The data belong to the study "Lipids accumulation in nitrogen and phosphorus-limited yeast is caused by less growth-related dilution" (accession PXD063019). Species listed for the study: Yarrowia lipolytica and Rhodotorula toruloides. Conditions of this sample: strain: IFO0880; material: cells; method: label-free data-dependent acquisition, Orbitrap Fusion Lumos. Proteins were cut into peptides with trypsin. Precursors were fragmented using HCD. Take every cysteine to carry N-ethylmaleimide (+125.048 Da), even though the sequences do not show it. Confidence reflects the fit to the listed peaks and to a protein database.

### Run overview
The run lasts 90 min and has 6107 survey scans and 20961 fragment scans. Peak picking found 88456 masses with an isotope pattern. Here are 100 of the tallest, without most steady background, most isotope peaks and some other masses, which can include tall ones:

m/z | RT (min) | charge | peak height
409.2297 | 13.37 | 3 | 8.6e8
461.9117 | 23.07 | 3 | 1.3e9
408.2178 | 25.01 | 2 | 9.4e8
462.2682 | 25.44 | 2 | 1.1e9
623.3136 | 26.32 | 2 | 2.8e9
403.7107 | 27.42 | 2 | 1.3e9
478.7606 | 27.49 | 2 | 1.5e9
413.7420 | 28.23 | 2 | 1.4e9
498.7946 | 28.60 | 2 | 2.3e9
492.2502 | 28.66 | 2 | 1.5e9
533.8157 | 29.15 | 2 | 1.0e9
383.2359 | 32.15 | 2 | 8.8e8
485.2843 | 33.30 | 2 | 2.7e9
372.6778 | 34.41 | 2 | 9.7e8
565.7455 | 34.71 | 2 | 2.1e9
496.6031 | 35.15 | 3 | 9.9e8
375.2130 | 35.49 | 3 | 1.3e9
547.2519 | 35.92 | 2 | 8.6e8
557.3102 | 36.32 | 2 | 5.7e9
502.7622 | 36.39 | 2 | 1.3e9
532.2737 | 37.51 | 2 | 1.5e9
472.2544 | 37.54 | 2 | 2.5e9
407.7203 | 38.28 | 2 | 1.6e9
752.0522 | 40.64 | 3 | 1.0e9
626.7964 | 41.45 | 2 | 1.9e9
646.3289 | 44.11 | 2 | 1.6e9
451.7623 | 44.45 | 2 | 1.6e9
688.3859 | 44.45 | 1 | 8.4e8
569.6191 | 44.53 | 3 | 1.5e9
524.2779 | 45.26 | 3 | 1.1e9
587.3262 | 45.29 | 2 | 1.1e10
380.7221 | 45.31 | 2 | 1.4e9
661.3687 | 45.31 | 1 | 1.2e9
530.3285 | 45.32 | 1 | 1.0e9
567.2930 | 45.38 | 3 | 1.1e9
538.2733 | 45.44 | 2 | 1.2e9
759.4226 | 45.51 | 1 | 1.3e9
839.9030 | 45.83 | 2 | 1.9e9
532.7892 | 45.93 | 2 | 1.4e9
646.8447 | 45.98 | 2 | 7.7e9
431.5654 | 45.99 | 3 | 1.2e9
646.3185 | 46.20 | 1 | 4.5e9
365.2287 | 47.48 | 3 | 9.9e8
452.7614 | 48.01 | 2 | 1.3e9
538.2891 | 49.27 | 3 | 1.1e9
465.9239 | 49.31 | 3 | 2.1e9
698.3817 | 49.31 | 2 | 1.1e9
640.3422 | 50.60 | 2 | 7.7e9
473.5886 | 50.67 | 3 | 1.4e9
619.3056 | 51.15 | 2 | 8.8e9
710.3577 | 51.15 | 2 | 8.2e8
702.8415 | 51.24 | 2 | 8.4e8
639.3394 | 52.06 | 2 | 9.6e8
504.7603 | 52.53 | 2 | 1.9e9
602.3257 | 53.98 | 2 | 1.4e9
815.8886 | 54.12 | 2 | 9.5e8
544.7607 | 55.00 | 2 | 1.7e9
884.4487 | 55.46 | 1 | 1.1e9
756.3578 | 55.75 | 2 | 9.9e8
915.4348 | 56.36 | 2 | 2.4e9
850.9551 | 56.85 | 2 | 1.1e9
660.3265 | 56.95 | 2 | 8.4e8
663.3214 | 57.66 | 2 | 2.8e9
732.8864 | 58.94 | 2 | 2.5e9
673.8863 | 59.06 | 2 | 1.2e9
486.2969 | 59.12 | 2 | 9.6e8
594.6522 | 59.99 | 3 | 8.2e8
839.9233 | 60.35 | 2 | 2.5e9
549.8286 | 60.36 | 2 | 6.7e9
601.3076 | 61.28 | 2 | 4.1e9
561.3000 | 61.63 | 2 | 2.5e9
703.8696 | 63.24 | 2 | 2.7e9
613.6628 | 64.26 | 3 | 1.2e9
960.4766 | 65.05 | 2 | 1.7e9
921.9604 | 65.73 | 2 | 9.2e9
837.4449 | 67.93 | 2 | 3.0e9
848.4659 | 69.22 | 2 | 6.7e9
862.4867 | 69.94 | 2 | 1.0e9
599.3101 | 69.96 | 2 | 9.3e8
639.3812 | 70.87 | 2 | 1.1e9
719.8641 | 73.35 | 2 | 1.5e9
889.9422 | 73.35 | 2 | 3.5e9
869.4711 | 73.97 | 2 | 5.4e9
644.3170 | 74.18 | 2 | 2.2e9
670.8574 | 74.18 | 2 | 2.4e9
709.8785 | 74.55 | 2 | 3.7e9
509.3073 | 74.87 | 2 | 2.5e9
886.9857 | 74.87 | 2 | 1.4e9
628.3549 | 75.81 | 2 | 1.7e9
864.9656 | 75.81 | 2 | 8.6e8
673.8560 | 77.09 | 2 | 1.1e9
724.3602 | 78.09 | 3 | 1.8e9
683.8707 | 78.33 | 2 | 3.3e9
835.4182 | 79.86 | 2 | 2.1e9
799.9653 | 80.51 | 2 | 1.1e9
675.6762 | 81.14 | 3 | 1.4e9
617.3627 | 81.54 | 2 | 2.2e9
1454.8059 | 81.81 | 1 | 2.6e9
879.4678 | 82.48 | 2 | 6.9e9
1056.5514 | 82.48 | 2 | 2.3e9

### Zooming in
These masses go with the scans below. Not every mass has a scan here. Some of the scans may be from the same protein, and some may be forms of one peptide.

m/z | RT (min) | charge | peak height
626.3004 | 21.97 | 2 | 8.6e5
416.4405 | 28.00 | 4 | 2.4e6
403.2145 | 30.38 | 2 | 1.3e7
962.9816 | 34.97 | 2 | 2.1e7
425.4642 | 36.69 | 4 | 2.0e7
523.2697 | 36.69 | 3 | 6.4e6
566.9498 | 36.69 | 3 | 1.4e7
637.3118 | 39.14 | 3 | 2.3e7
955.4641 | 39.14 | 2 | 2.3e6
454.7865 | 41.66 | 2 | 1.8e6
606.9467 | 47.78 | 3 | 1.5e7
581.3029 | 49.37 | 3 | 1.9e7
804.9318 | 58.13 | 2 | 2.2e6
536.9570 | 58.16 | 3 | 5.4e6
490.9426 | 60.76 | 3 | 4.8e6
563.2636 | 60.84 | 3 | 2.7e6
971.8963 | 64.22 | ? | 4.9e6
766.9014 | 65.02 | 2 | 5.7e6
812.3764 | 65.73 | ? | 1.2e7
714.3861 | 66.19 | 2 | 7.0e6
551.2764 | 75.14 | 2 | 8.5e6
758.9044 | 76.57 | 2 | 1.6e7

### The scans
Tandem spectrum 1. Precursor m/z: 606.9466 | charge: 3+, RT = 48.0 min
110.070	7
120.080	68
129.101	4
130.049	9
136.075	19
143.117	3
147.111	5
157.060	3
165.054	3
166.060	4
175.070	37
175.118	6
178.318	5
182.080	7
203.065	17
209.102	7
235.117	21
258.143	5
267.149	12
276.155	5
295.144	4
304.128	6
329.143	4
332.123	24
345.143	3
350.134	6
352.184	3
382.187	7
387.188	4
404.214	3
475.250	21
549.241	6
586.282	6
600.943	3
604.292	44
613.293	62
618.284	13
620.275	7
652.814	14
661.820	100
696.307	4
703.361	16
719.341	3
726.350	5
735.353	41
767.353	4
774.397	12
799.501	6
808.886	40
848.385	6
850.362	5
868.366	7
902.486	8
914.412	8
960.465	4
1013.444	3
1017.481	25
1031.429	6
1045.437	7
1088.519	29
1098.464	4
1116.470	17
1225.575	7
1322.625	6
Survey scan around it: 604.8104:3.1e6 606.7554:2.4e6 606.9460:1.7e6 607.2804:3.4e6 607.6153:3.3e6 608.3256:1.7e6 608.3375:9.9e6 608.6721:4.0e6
Best hit: DSFFPHAGGEAVEAQEK, secure, 99%
Protein: Ribosome biogenesis protein Noc4 (FGENESH: predicted gene_2.231, A0A0K3CDE7)
Assigned peaks: [(110.070, "immonium H"), (120.080, "immonium F"), (129.101, "y1-H2O"), (147.111, "y1"), (175.070, "a2"), (203.065, "b2"), (209.102, "int(HA)"), (235.117, "int(PH)"), (258.143, "y2-H2O"), (267.149, "int(FF-CO)"), (276.155, "y2"), (295.144, "int(FF)"), (329.143, "int(EAQ)"), (332.123, "b3-H2O"), (350.134, "b3"), (352.184, "y6^2+"), (382.187, "int(FPH)"), (387.188, "y3-NH3"), (404.214, "y3"), (475.250, "y4"), (549.241, "int(PHAGGE)"), (586.282, "y5-H2O"), (600.943, "precursor-H2O^3+"), (604.292, "y5"), (613.293, "y12^2+"), (652.814, "y13-H2O^2+"), (661.820, "y13^2+"), (703.361, "y6"), (726.350, "y14-H2O^2+"), (735.353, "y14^2+"), (774.397, "y7"), (808.886, "y15^2+"), (960.465, "y9"), (1017.481, "y10"), (1045.437, "b10"), (1088.519, "y11"), (1098.464, "b11-H2O"), (1116.470, "b11"), (1225.575, "y12"), (1322.625, "y13")]

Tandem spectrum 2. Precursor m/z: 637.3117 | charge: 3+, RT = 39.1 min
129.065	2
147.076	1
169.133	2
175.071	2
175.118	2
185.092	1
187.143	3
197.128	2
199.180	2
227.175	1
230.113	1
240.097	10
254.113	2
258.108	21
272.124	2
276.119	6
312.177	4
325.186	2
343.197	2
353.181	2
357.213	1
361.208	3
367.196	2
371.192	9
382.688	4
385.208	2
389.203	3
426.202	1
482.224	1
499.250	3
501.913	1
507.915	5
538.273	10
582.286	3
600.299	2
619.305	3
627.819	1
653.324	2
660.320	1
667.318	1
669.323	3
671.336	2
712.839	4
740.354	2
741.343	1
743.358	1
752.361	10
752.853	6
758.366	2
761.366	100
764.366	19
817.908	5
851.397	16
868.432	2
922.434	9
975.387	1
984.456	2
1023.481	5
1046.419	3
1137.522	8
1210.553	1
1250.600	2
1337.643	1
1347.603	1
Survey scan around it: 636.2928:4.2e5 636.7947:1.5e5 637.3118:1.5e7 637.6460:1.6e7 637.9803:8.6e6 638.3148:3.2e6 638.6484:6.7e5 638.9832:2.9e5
Best hit: SSTIPSSLNTASPEPEHR, secure, 99%
Protein: Transport protein Avl9-domain containing protein (FGENESH: predicted gene_6.254, A0A0K3CJU6)
Assigned peaks: [(147.076, "a2"), (175.071, "b2"), (175.118, "y1"), (185.092, "int(PS)"), (254.113, "int(PSS-H2O)"), (258.108, "b3-H2O"), (272.124, "int(PSS)"), (276.119, "b3"), (312.177, "y2"), (361.208, "a4"), (371.192, "b4-H2O"), (382.688, "y6^2+"), (385.208, "int(IPSS)"), (389.203, "b4"), (426.202, "y7^2+"), (499.250, "int(PSSLN)"), (538.273, "y4"), (600.299, "int(PSSLNT)"), (660.320, "b7"), (667.318, "y5"), (669.323, "y12^2+"), (712.839, "y13^2+"), (752.361, "y14-H2O^2+"), (752.853, "y14-NH3^2+"), (761.366, "y14^2+"), (764.366, "y6"), (817.908, "y15^2+"), (851.397, "y7"), (868.432, "y16^2+"), (922.434, "y8"), (1023.481, "y9"), (1137.522, "y10"), (1250.600, "y11"), (1337.643, "y12")]

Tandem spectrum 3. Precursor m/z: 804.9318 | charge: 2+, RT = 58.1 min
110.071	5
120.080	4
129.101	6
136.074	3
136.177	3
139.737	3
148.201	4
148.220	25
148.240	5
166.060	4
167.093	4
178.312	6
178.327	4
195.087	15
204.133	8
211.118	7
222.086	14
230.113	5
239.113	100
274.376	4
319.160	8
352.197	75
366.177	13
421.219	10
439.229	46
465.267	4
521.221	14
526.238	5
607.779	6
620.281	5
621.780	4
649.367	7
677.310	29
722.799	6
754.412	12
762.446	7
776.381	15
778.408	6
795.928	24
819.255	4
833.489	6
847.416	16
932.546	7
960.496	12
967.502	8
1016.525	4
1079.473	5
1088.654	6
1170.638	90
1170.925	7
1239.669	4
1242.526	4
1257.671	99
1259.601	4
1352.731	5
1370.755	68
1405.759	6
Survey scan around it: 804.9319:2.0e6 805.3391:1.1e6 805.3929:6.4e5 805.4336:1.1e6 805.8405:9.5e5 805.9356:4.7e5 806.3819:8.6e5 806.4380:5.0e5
Best hit: THLSPILAVGVSDDGK, secure, 99%
Protein: peptidylprolyl isomerase (Rt10032_c13g5062, A0A511KMC5)
Assigned peaks: [(110.071, "immonium H"), (129.101, "y1-H2O"), (204.133, "y2"), (211.118, "a2"), (239.113, "b2"), (319.160, "y3"), (352.197, "b3"), (421.219, "b4-H2O"), (439.229, "b4"), (521.221, "y5"), (620.281, "y6"), (649.367, "b6"), (677.310, "y7"), (754.412, "y15^2+"), (762.446, "b7"), (776.381, "y8"), (795.928, "precursor-H2O^2+"), (833.489, "b8"), (847.416, "y9"), (932.546, "b9"), (960.496, "y10"), (1088.654, "b11"), (1170.638, "y12"), (1239.669, "y13-H2O"), (1257.671, "y13"), (1352.731, "y14-H2O"), (1370.755, "y14"), (1405.759, "b14")]

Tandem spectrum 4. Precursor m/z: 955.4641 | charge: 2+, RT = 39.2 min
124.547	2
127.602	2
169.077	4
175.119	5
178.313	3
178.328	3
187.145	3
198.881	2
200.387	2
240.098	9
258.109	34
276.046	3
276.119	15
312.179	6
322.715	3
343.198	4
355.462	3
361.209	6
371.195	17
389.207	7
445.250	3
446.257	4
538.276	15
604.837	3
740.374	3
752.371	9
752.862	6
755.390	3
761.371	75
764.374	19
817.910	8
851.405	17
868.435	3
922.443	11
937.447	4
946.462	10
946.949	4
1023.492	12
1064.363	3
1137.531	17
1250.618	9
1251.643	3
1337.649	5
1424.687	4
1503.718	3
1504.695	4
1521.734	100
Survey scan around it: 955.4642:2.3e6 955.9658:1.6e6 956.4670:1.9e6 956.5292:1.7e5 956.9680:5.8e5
The same neutral mass as scan 2, at another charge and at about the same time. Shared peaks include scan 2's y8, y9, y10, y11, y12, y14^2+, y15^2+ and y16^2+.
Best hit: SSTIPSSLNTASPEPEHR, secure, 99%
Protein: Transport protein Avl9-domain containing protein (FGENESH: predicted gene_6.254, A0A0K3CJU6)
Assigned peaks: [(175.119, "y1"), (258.109, "b3-H2O"), (276.119, "b3"), (312.179, "y2"), (361.209, "a4"), (371.195, "b4-H2O"), (389.207, "b4"), (538.276, "y4"), (752.371, "y14-H2O^2+"), (752.862, "y14-NH3^2+"), (755.390, "b8-H2O"), (761.371, "y14^2+"), (764.374, "y6"), (817.910, "y15^2+"), (851.405, "y7"), (868.435, "y16^2+"), (922.443, "y8"), (946.462, "precursor-H2O^2+"), (946.949, "precursor-NH3^2+"), (1023.492, "y9"), (1137.531, "y10"), (1250.618, "y11"), (1337.649, "y12"), (1424.687, "y13"), (1503.718, "y14-H2O"), (1504.695, "y14-NH3"), (1521.734, "y14")]

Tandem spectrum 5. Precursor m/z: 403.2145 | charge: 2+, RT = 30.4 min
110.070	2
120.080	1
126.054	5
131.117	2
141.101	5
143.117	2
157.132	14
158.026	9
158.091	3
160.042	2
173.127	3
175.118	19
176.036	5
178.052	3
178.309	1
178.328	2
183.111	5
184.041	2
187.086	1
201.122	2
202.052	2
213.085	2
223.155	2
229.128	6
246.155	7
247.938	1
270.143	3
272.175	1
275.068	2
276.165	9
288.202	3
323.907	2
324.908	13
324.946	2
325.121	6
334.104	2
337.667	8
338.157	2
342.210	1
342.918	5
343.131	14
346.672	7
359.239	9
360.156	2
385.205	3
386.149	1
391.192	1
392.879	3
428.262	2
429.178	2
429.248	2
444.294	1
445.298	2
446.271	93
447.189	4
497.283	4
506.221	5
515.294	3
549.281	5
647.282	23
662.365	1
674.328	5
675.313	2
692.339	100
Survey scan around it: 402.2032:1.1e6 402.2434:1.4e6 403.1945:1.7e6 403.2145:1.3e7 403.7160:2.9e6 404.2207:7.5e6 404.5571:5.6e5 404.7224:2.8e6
Best hit: LDMSAIR, probable, 90%; LMDISAR, outside chance, 5%
More than one peptide fits the precursor and some of the fragments.
Protein: [RNA-polymerase]-subunit kinase (RHTO0S_04e12090g, A0A061ARY4)
Assigned peaks for the leading candidate: [(158.091, "y1-NH3"), (175.118, "y1"), (201.122, "a2"), (288.202, "y2"), (334.104, "int(DMS)"), (337.667, "y6-H2O^2+"), (338.157, "y6-NH3^2+"), (342.210, "y3-NH3"), (346.672, "y6^2+"), (359.239, "y3"), (360.156, "b3"), (428.262, "y4-H2O"), (429.178, "b4-H2O"), (429.248, "y4-NH3"), (446.271, "y4"), (447.189, "b4"), (674.328, "y6-H2O"), (675.313, "y6-NH3"), (692.339, "y6")]

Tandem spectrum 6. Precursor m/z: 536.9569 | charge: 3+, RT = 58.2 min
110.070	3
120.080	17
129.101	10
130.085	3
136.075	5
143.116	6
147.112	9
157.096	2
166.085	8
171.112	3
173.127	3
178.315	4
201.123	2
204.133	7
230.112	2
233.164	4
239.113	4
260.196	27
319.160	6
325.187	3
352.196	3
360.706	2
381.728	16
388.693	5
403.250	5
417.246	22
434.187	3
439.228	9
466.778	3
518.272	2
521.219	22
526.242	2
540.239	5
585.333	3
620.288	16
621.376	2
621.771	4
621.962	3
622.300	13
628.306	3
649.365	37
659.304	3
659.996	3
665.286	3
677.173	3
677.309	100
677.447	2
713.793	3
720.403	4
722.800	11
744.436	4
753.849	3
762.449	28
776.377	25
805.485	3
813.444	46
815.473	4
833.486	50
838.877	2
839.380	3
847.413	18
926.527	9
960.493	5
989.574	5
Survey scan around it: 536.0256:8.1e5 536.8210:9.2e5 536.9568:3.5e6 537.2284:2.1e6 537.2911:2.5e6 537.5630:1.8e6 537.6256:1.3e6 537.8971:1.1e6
Same neutral mass as scan 3, in a different charge state and at about the same time. Shared peaks include that scan's y2, y3, y5, y6, y7, y8, y9 and y10.
Best hit: THLSPILAVGVSDDGK, secure, 99%
Protein: peptidylprolyl isomerase (Rt10032_c13g5062, A0A511KMC5)
Assigned peaks: [(110.070, "immonium H"), (129.101, "y1-H2O"), (130.085, "y1-NH3"), (143.116, "int(AV-CO)"), (147.112, "y1"), (157.096, "int(VG)"), (171.112, "int(AV)"), (173.127, "int(LS-CO)"), (201.123, "int(LS)"), (204.133, "y2"), (239.113, "b2"), (319.160, "y3"), (325.187, "b6^2+"), (352.196, "b3"), (381.728, "b7^2+"), (388.693, "y8^2+"), (417.246, "b8^2+"), (434.187, "y4"), (439.228, "b4"), (466.778, "b9^2+"), (518.272, "b5-H2O"), (521.219, "y5"), (620.288, "y6"), (649.365, "b6"), (659.304, "y7-H2O"), (677.309, "y7"), (744.436, "b7-H2O"), (762.449, "b7"), (776.377, "y8"), (805.485, "a8"), (815.473, "b8-H2O"), (833.486, "b8"), (847.413, "y9"), (960.493, "y10"), (989.574, "b10")]

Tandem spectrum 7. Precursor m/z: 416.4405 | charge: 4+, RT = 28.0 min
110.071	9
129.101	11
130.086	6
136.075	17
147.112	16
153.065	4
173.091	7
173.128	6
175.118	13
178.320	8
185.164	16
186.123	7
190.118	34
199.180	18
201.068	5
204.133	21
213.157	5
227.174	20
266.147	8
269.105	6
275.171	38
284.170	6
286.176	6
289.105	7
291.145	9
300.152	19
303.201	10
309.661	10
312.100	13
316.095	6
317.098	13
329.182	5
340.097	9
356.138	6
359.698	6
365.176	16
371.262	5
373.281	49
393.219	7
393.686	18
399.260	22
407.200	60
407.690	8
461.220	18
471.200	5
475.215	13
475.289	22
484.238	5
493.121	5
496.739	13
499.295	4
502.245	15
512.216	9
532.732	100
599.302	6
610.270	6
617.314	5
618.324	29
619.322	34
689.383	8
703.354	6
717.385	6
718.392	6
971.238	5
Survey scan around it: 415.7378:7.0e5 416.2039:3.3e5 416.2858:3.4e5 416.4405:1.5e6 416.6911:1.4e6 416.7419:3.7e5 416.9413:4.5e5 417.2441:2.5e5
Best hit: RDRWDGYDPSMHK, secure, 99%
Protein: Pre-mRNA-splicing factor SLU7 (AAT19DRAFT_13474, A0A2T0AEN5)
Assigned peaks: [(110.071, "immonium H"), (129.101, "y1-H2O"), (130.086, "y1-NH3"), (136.075, "immonium Y"), (147.112, "y1"), (284.170, "y2"), (291.145, "y5-H2O^2+"), (300.152, "y5^2+"), (356.138, "int(SMH)"), (365.176, "b5^2+"), (393.686, "b6^2+"), (475.215, "b7^2+"), (484.238, "y4-H2O"), (502.245, "y4"), (532.732, "b8^2+"), (599.302, "y5")]

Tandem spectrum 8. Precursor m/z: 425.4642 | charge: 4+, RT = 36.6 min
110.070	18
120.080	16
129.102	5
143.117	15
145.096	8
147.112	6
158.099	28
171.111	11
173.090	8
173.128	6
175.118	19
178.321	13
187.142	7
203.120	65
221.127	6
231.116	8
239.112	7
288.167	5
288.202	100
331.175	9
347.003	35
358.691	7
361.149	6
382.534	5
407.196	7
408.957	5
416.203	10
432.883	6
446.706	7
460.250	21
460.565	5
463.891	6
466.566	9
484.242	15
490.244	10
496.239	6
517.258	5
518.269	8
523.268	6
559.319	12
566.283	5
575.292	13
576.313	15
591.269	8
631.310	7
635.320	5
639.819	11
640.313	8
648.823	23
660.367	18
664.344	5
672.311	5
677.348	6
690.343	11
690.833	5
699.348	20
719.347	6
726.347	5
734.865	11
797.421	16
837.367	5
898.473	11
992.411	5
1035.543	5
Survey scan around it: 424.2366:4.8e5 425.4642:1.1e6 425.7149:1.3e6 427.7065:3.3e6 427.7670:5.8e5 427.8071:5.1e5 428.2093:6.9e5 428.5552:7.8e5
Best hit: MVATFNHTHTVGDIR, secure, 99%
Protein: UBX domain-containing protein 1 (AAT19DRAFT_10963, A0A2S9ZYH1)
Assigned peaks: [(110.070, "immonium H"), (120.080, "immonium F"), (143.117, "int(VA-CO)"), (145.096, "int(AT-CO)"), (171.111, "int(VA)"), (173.090, "int(AT)"), (175.118, "y1"), (203.120, "a2"), (231.116, "b2"), (239.112, "int(HT)"), (288.202, "y2"), (432.883, "b12^3+"), (460.250, "y4"), (466.566, "y12^3+"), (490.244, "y13^3+"), (518.269, "y9^2+"), (523.268, "y14^3+"), (559.319, "y5"), (566.283, "y10-H2O^2+"), (575.292, "y10^2+"), (639.819, "y11-H2O^2+"), (640.313, "y11-NH3^2+"), (660.367, "y6"), (690.343, "y12-H2O^2+"), (690.833, "y12-NH3^2+"), (699.348, "y12^2+"), (726.347, "y13-NH3^2+"), (734.865, "y13^2+"), (797.421, "y7"), (898.473, "y8"), (1035.543, "y9")]

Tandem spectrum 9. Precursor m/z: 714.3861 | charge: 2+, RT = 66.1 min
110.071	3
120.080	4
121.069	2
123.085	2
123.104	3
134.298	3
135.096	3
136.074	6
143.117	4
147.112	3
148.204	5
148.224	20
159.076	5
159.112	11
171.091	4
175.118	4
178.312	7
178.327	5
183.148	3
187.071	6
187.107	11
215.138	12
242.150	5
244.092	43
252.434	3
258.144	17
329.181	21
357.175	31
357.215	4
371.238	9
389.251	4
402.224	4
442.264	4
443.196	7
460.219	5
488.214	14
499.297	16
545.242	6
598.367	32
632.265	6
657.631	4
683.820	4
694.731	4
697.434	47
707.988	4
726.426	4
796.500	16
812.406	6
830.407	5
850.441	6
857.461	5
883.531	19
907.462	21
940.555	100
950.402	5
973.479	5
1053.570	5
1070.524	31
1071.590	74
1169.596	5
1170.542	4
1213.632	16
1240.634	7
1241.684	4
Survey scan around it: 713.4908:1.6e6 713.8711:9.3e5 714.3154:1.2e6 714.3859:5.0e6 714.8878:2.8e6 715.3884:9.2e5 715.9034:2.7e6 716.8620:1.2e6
Best hit: DAGLMGSVVVQRPV, secure, 99%
Protein: UBX domain-containing protein 1 (AAT19DRAFT_10963, A0A2S9ZYH1)
Assigned peaks: [(159.076, "a2"), (159.112, "int(SV-CO)"), (187.071, "b2"), (187.107, "int(SV)"), (215.138, "y2"), (242.150, "int(AGL)"), (244.092, "b3"), (329.181, "a4"), (357.175, "b4"), (371.238, "y3"), (442.264, "y8^2+"), (460.219, "a5"), (488.214, "b5"), (499.297, "y4"), (545.242, "b6"), (598.367, "y5"), (632.265, "b7"), (697.434, "y6"), (796.500, "y7"), (830.407, "b9"), (883.531, "y8"), (940.555, "y9"), (1053.570, "y10-H2O"), (1071.590, "y10"), (1213.632, "b12"), (1241.684, "y12")]

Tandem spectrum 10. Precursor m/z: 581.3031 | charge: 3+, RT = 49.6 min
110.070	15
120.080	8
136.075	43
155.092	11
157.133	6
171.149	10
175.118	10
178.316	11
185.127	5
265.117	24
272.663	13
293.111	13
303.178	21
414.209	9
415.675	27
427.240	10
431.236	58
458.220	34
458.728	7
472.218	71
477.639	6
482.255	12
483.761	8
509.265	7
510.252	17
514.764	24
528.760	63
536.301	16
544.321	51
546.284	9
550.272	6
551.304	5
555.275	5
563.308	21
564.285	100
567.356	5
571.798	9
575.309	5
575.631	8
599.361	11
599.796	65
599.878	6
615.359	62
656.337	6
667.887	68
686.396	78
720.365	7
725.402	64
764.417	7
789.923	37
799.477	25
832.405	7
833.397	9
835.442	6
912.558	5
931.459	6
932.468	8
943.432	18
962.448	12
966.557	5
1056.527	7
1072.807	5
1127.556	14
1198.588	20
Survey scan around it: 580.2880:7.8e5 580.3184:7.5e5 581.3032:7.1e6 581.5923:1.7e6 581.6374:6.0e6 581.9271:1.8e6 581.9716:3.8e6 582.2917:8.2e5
Best hit: YEDHRELLAAIQAGR, secure, 99%
Protein: UBX domain-containing protein 1 (AAT19DRAFT_10963, A0A2S9ZYH1)
Assigned peaks: [(110.070, "immonium H"), (136.075, "immonium Y"), (157.133, "int(LA-CO)"), (175.118, "y1"), (185.127, "int(LA)"), (265.117, "a2"), (272.663, "y5^2+"), (293.111, "b2"), (303.178, "y3"), (414.209, "y4-NH3"), (415.675, "b6^2+"), (431.236, "y4"), (472.218, "b7^2+"), (528.760, "b8^2+"), (544.321, "y5"), (555.275, "b9-H2O^2+"), (564.285, "b9^2+"), (575.309, "precursor-H2O^3+"), (575.631, "precursor-NH3^3+"), (599.361, "y11^2+"), (599.796, "b10^2+"), (615.359, "y6"), (656.337, "b11^2+"), (667.887, "y12^2+"), (686.396, "y7"), (720.365, "b12^2+"), (725.402, "y13^2+"), (789.923, "y14^2+"), (799.477, "y8"), (912.558, "y9"), (943.432, "b7"), (1127.556, "b9"), (1198.588, "b10")]

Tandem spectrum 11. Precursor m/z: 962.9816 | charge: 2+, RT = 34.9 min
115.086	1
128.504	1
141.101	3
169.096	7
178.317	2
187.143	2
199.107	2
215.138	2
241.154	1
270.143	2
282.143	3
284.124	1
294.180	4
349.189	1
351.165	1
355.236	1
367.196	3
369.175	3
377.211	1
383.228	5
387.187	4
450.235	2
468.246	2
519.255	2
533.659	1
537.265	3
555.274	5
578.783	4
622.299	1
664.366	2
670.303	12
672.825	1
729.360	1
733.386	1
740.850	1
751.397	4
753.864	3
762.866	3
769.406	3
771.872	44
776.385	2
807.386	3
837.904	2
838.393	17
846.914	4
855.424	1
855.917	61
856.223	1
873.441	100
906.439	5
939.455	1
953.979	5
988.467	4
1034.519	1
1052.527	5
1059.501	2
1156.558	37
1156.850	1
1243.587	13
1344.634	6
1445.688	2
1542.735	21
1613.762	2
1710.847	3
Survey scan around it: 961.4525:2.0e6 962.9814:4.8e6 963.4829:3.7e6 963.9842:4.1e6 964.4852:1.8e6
Best hit: LTPAPTTSPADPPSSQTTR, secure, 99%
Protein: Transport protein Avl9-domain containing protein (FGENESH: predicted gene_6.254, A0A0K3CJU6)
Assigned peaks: [(141.101, "int(PA-CO)"), (169.096, "int(PA)"), (187.143, "a2"), (199.107, "int(TP)"), (215.138, "b2"), (270.143, "int(TPA)"), (282.143, "int(PPS)"), (284.124, "int(PAD)"), (294.180, "b3-H2O"), (355.236, "a4"), (367.196, "int(TPAP)"), (369.175, "int(PPSS)"), (377.211, "y3"), (383.228, "b4"), (387.187, "int(PTTS)"), (468.246, "int(PAPTT)"), (555.274, "int(PAPTTS)"), (578.783, "y11^2+"), (622.299, "y12^2+"), (664.366, "b7-H2O"), (672.825, "y13^2+"), (751.397, "b8-H2O"), (762.866, "y15-H2O^2+"), (769.406, "b8"), (771.872, "y15^2+"), (776.385, "y7"), (807.386, "y16^2+"), (846.914, "y17-H2O^2+"), (855.424, "y8-H2O"), (855.917, "y17^2+"), (873.441, "y8"), (906.439, "y18^2+"), (953.979, "precursor-H2O^2+"), (988.467, "y9"), (1034.519, "b11-H2O"), (1052.527, "b11"), (1059.501, "y10"), (1156.558, "y11"), (1243.587, "y12"), (1344.634, "y13"), (1445.688, "y14"), (1542.735, "y15"), (1613.762, "y16")]

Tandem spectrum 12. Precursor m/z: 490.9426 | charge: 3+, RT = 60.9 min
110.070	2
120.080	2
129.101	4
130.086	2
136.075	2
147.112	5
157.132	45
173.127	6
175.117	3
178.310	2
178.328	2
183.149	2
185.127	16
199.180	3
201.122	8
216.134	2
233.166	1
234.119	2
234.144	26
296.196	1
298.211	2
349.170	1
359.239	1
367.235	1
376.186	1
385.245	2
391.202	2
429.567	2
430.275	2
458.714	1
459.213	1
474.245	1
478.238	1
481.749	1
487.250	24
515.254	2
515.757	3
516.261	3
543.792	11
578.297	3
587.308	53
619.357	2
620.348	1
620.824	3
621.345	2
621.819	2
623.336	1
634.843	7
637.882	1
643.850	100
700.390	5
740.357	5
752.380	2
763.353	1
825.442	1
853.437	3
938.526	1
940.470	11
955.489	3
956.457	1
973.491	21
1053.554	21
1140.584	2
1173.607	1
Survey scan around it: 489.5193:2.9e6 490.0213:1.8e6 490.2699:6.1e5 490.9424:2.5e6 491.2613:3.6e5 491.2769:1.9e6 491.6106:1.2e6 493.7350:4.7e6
Best hit: ALLSLPIREEDSK, secure, 99%
Protein: Ribosome biogenesis protein Noc4 (FGENESH: predicted gene_2.231, A0A0K3CDE7)
Assigned peaks: [(129.101, "y1-H2O"), (130.086, "y1-NH3"), (147.112, "y1"), (157.132, "a2"), (173.127, "int(LS-CO)"), (185.127, "b2"), (201.122, "int(LS)"), (216.134, "y2-H2O"), (234.144, "y2"), (298.211, "b3"), (349.170, "y3"), (367.235, "b4-H2O"), (385.245, "b4"), (429.567, "y11^3+"), (487.250, "y8^2+"), (543.792, "y9^2+"), (578.297, "y10-H2O^2+"), (587.308, "y10^2+"), (634.843, "y11-H2O^2+"), (643.850, "y11^2+"), (700.390, "y12^2+"), (740.357, "int(PIREED)"), (763.353, "y6"), (955.489, "y8-H2O"), (956.457, "y8-NH3"), (973.491, "y8"), (1173.607, "y10")]

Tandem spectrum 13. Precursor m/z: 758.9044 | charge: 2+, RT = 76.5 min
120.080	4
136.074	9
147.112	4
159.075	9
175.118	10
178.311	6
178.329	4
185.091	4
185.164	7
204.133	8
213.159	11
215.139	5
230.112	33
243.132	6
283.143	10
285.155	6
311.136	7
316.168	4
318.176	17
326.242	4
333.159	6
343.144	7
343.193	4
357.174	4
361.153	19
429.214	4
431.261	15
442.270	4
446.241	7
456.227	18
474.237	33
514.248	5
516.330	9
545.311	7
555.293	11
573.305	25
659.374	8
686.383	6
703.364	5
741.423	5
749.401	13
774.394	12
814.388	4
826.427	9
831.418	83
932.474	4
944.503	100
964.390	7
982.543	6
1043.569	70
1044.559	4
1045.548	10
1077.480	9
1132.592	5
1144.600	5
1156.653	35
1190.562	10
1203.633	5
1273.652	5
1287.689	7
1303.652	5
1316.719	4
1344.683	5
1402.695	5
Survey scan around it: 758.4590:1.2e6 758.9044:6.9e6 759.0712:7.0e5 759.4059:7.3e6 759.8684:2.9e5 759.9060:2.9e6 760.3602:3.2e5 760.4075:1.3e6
Best hit: SAAMLVIGDEVLNGK, secure, 99%
Protein: MoaB/Mog domain-containing protein (FGENESH: predicted gene_8.350, A0A0K3CFY6)
Assigned peaks: [(147.112, "y1"), (159.075, "b2"), (185.164, "int(LV-CO)"), (204.133, "y2"), (213.159, "int(LV)"), (230.112, "b3"), (285.155, "int(LNG)"), (316.168, "int(AML)"), (318.176, "y3"), (326.242, "int(LVI)"), (333.159, "a4"), (343.144, "b4-H2O"), (361.153, "b4"), (431.261, "y4"), (446.241, "a5"), (456.227, "b5-H2O"), (474.237, "b5"), (545.311, "a6"), (555.293, "b6-H2O"), (573.305, "b6"), (659.374, "y6"), (686.383, "b7"), (774.394, "y7"), (814.388, "y8-NH3"), (831.418, "y8"), (944.503, "y9"), (1043.569, "y10"), (1156.653, "y11"), (1287.689, "y12")]

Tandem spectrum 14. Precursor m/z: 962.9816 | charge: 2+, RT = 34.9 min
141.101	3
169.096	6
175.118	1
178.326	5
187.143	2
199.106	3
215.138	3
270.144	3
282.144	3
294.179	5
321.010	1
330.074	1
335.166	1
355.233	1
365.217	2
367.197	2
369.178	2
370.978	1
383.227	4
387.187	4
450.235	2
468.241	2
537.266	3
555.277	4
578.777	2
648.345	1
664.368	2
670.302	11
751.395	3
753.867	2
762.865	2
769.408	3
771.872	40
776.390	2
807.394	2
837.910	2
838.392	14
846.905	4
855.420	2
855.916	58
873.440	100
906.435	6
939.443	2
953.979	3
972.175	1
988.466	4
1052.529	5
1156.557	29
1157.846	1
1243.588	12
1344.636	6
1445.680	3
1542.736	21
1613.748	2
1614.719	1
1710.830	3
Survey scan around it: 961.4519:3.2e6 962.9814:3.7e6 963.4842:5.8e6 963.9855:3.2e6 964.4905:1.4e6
Same precursor as scan 11 and at about the same time. Shared peaks include scan 11's y12, y13, y14, y15, y15^2+, y16^2+, y17^2+ and y18^2+.
Best hit: LTPAPTTSPADPPSSQTTR, secure, 99%
Protein: Transport protein Avl9-domain containing protein (FGENESH: predicted gene_6.254, A0A0K3CJU6)
Assigned peaks: [(141.101, "int(PA-CO)"), (169.096, "int(PA)"), (175.118, "y1"), (187.143, "a2"), (199.106, "int(TP)"), (215.138, "b2"), (270.144, "int(TPA)"), (282.144, "int(PPS)"), (294.179, "b3-H2O"), (355.233, "a4"), (365.217, "b4-H2O"), (367.197, "int(TPAP)"), (369.178, "int(PPSS)"), (383.227, "b4"), (387.187, "int(PTTS)"), (468.241, "int(PAPTT)"), (555.277, "int(PAPTTS)"), (578.777, "y11^2+"), (664.368, "b7-H2O"), (751.395, "b8-H2O"), (762.865, "y15-H2O^2+"), (769.408, "b8"), (771.872, "y15^2+"), (776.390, "y7"), (807.394, "y16^2+"), (846.905, "y17-H2O^2+"), (855.420, "y8-H2O"), (855.916, "y17^2+"), (873.440, "y8"), (906.435, "y18^2+"), (953.979, "precursor-H2O^2+"), (988.466, "y9"), (1052.529, "b11"), (1156.557, "y11"), (1243.588, "y12"), (1344.636, "y13"), (1445.680, "y14"), (1542.736, "y15"), (1710.830, "y17")]

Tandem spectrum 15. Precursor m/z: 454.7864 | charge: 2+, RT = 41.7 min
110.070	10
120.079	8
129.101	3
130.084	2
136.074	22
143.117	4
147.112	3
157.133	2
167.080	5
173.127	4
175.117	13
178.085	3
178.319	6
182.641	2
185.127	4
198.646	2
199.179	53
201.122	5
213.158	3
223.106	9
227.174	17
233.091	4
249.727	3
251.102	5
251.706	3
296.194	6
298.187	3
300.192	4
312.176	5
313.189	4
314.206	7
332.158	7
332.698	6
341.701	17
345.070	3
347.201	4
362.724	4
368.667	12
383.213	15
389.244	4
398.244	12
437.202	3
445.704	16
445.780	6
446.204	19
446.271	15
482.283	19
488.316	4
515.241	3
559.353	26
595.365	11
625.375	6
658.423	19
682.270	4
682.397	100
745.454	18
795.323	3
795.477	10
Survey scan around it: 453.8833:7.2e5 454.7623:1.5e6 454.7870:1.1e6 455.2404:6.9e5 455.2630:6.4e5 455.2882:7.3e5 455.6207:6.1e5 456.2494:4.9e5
Best hit: LLSLVAHR, secure, 99%
Protein: Ribosome biogenesis protein Noc4 (FGENESH: predicted gene_2.231, A0A0K3CDE7)
Assigned peaks: [(110.070, "immonium H"), (173.127, "int(LS-CO)"), (175.117, "y1"), (199.179, "a2"), (201.122, "int(LS)"), (213.158, "int(LV)"), (227.174, "b2"), (296.194, "b3-H2O"), (298.187, "y5^2+"), (300.192, "int(SLV)"), (312.176, "y2"), (314.206, "b3"), (332.698, "y6-H2O^2+"), (341.701, "y6^2+"), (383.213, "y3"), (398.244, "y7^2+"), (445.780, "precursor-H2O^2+"), (446.271, "precursor-NH3^2+"), (482.283, "y4"), (595.365, "y5"), (682.397, "y6"), (795.477, "y7")]
Likely co-fragmented peptide: YSVLVTAR, 2+, precursor 454.76. Ions: b2 251.102, y3 347.201, y5 559.353, y6 658.423, y7 745.454

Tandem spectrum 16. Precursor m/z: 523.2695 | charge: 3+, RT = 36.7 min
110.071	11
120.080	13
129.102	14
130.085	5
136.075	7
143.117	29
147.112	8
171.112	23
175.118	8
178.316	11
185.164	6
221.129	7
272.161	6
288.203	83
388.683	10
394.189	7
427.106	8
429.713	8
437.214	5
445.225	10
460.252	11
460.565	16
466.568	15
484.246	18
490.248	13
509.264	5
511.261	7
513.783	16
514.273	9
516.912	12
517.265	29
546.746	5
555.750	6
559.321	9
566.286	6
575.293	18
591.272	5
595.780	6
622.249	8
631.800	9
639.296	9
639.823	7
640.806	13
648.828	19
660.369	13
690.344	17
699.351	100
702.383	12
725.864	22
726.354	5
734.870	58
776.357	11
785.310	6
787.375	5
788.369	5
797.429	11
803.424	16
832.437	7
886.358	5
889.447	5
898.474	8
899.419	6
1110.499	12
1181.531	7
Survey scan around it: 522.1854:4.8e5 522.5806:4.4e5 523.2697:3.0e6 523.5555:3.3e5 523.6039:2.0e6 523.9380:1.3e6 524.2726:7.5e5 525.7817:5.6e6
Relative to scan 8, this peptide measures about 131.04 Da lighter. The two peak together, so the shorter may have broken off the longer in the ion source. The peaks in common include that scan's y6, y7, y8, y10^2+, y12^2+, y12^3+, y13^2+ and y13^3+.
Best hit: VATFNHTHTVGDIR, secure, 99%
Protein: UBX domain-containing protein 1 (AAT19DRAFT_10963, A0A2S9ZYH1)
Assigned peaks: [(110.071, "immonium H"), (120.080, "immonium F"), (143.117, "a2"), (171.112, "b2"), (175.118, "y1"), (272.161, "b3"), (288.203, "y2"), (460.252, "y4"), (466.568, "y12^3+"), (490.248, "y13^3+"), (509.264, "y9-H2O^2+"), (517.265, "precursor-H2O^3+"), (559.321, "y5"), (566.286, "y10-H2O^2+"), (575.293, "y10^2+"), (631.800, "b12-H2O^2+"), (639.823, "y11-H2O^2+"), (640.806, "b12^2+"), (648.828, "y11^2+"), (660.369, "y6"), (690.344, "y12-H2O^2+"), (699.351, "y12^2+"), (725.864, "y13-H2O^2+"), (726.354, "y13-NH3^2+"), (734.870, "y13^2+"), (797.429, "y7"), (898.474, "y8")]

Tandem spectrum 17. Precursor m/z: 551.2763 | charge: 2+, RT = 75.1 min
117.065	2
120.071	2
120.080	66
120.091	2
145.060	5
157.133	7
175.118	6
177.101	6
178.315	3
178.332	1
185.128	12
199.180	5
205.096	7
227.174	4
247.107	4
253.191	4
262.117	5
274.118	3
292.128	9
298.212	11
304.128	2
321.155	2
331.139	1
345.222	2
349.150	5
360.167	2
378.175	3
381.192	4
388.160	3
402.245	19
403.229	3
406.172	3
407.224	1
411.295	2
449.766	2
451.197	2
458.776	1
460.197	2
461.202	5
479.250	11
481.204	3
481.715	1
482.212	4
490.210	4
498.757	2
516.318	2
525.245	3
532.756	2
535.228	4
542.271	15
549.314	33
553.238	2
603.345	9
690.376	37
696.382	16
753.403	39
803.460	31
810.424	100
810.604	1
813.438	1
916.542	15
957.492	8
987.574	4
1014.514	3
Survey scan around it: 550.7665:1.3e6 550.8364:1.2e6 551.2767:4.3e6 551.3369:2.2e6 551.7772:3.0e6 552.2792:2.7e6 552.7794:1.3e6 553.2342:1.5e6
Best hit: SGFGGFFGGLR, secure, 99%
Protein: Transport protein Avl9-domain containing protein (FGENESH: predicted gene_6.254, A0A0K3CJU6)
Assigned peaks: [(117.065, "a2"), (120.080, "immonium F"), (145.060, "b2"), (175.118, "y1"), (177.101, "int(GF-CO)"), (205.096, "int(GF)"), (262.117, "int(GFG)"), (274.118, "b3-H2O"), (292.128, "b3"), (321.155, "a4"), (331.139, "b4-H2O"), (345.222, "y3"), (349.150, "b4"), (378.175, "a5"), (388.160, "b5-H2O"), (402.245, "y4"), (406.172, "b5"), (479.250, "y9^2+"), (525.245, "a6"), (535.228, "b6-H2O"), (542.271, "precursor-H2O^2+"), (549.314, "y5"), (553.238, "b6"), (696.382, "y6"), (753.403, "y7"), (810.424, "y8"), (957.492, "y9"), (1014.514, "y10")]
Likely co-fragmented peptide: LAILSSLVER, 2+, precursor 550.84. Ions: b2 185.128, b3 298.212, y3 403.229, b4 411.295, y5 603.345, y6 690.376, y7 803.460, y8 916.542

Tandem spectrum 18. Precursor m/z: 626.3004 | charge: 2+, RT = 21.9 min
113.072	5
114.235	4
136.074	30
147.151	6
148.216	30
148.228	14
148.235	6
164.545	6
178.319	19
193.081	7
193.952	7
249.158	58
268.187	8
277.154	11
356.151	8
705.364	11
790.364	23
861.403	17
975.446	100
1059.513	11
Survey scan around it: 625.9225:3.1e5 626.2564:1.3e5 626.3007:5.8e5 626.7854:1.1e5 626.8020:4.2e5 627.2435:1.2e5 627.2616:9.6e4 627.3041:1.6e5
Best hit: YINASRPGEASS, probable, 90%
Protein: UBX domain-containing protein 1 (AAT19DRAFT_10963, A0A2S9ZYH1)
Assigned peaks: [(136.074, "immonium Y"), (193.081, "y2"), (249.158, "a2"), (277.154, "b2"), (705.364, "b6"), (790.364, "y8"), (861.403, "y9"), (975.446, "y10"), (1059.513, "b10")]

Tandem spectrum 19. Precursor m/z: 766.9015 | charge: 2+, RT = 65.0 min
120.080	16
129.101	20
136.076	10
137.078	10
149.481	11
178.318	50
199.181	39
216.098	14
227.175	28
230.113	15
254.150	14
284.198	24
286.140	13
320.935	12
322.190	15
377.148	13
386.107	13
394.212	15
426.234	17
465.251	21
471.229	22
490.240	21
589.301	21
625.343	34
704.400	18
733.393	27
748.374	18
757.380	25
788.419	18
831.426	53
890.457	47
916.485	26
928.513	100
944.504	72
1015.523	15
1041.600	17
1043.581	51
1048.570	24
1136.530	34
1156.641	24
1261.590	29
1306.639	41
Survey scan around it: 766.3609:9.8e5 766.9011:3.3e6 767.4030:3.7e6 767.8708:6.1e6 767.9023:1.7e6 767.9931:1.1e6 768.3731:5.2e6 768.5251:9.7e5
Relative to scan 13, this peptide measures about 15.99 Da heavier. Shared peaks include that scan's b3, y8, y9, y10 and y11. Moved by the same mass: scan 13's b4 to 377.148, b5 to 490.240, b6 to 589.301.
Best hit: SAAM[Oxidation]LVIGDEVLNGK, probable, 90%
Protein: MoaB/Mog domain-containing protein (FGENESH: predicted gene_8.350, A0A0K3CFY6)
Assigned peaks: [(129.101, "y1-H2O"), (230.113, "b3"), (286.140, "int(IGD)"), (377.148, "b4"), (426.234, "b5-CH4SO"), (490.240, "b5"), (589.301, "b6"), (757.380, "y7-NH3"), (831.426, "y8"), (944.504, "y9"), (1043.581, "y10"), (1156.641, "y11")]

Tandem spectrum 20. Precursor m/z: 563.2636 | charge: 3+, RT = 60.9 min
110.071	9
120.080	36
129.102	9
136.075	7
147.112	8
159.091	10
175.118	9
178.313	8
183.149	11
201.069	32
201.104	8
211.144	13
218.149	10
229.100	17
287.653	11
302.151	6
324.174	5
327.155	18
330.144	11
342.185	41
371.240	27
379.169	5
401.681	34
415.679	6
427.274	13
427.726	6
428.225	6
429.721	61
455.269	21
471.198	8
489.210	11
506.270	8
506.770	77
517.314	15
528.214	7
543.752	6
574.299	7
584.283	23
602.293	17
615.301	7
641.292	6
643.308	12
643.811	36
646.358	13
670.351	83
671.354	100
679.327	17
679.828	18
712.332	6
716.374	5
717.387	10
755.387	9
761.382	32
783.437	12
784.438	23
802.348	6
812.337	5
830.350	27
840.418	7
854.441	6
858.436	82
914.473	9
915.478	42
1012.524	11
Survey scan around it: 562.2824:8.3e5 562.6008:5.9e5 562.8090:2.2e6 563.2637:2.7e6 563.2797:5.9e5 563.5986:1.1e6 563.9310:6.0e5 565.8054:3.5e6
Best hit: TYHSLCPN[Deamidated]EWIAK, secure, 99%
Protein: Cytochrome c oxidase subunit (Rt10032_c14g5211, A0A511KNU2)
Assigned peaks: [(110.071, "immonium H"), (129.102, "y1-H2O"), (136.075, "immonium Y"), (147.112, "y1"), (159.091, "immonium W"), (218.149, "y2"), (415.679, "b6^2+"), (429.721, "y7^2+"), (471.198, "b4-H2O"), (489.210, "b4"), (517.314, "y4"), (543.752, "y8^2+"), (574.299, "a5"), (584.283, "b5-H2O"), (602.293, "b5"), (641.292, "int(PN[Deamidated]EWI)"), (643.811, "y10^2+"), (646.358, "y5"), (712.332, "y11^2+"), (761.382, "y6"), (812.337, "b6-H2O"), (830.350, "b6"), (840.418, "y7-H2O"), (858.436, "y7")]

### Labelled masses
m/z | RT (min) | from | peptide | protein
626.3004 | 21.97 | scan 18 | YINASRPGEASS | UBX domain-containing protein 1 (A0A2S9ZYH1)
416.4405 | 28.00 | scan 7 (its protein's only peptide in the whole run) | RDRWDGYDPSMHK | Pre-mRNA-splicing factor SLU7 (A0A2T0AEN5) (rests on one peptide)
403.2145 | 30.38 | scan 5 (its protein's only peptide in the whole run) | LDMSAIR | [RNA-polymerase]-subunit kinase (A0A061ARY4) (rests on one peptide)
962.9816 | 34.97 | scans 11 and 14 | LTPAPTTSPADPPSSQTTR | Transport protein Avl9-domain containing protein (A0A0K3CJU6)
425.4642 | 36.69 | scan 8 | MVATFNHTHTVGDIR | UBX domain-containing protein 1 (A0A2S9ZYH1)
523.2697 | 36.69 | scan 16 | VATFNHTHTVGDIR | UBX domain-containing protein 1 (A0A2S9ZYH1)
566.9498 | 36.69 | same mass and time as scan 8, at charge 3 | MVATFNHTHTVGDIR | UBX domain-containing protein 1 (A0A2S9ZYH1)
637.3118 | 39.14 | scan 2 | SSTIPSSLNTASPEPEHR | Transport protein Avl9-domain containing protein (A0A0K3CJU6)
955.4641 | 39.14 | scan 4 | SSTIPSSLNTASPEPEHR | Transport protein Avl9-domain containing protein (A0A0K3CJU6)
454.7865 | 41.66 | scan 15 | LLSLVAHR | Ribosome biogenesis protein Noc4 (A0A0K3CDE7)
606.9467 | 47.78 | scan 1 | DSFFPHAGGEAVEAQEK | Ribosome biogenesis protein Noc4 (A0A0K3CDE7)
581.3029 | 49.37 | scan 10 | YEDHRELLAAIQAGR | UBX domain-containing protein 1 (A0A2S9ZYH1)
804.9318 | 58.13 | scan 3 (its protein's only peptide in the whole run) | THLSPILAVGVSDDGK | peptidylprolyl isomerase (A0A511KMC5) (rests on one peptide)
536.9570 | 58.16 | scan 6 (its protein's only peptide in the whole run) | THLSPILAVGVSDDGK | peptidylprolyl isomerase (A0A511KMC5) (rests on one peptide)
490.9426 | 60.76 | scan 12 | ALLSLPIREEDSK | Ribosome biogenesis protein Noc4 (A0A0K3CDE7)
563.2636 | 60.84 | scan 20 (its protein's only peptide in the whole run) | TYHSLCPN[Deamidated]EWIAK | Cytochrome c oxidase subunit (A0A511KNU2) (rests on one peptide)
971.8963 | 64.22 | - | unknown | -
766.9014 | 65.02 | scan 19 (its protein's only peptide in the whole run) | SAAM[Oxidation]LVIGDEVLNGK | MoaB/Mog domain-containing protein (A0A0K3CFY6) (rests on one peptide)
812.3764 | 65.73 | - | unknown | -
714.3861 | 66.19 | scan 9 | DAGLMGSVVVQRPV | UBX domain-containing protein 1 (A0A2S9ZYH1)
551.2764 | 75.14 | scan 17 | SGFGGFFGGLR | Transport protein Avl9-domain containing protein (A0A0K3CJU6)
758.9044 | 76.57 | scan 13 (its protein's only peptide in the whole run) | SAAMLVIGDEVLNGK | MoaB/Mog domain-containing protein (A0A0K3CFY6) (rests on one peptide)

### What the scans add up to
- Scans 1, 12 and 15: 3 peptides of Ribosome biogenesis protein Noc4 (FGENESH: predicted gene_2.231, A0A0K3CDE7). These scans cover residues 348-355, 364-376 and 614-630 of its 647 residues.
- Scans 2, 4, 11, 14 and 17: 3 peptides of Transport protein Avl9-domain containing protein (FGENESH: predicted gene_6.254, A0A0K3CJU6). These scans cover residues 29-46 and 851-880 of its 1002 residues.
- Scans 8, 9, 10, 16 and 18: 5 peptides of UBX domain-containing protein 1 (AAT19DRAFT_10963, A0A2S9ZYH1). These scans cover residues 275-289, 419-433, 435-446 and 468-481 of its 481 residues.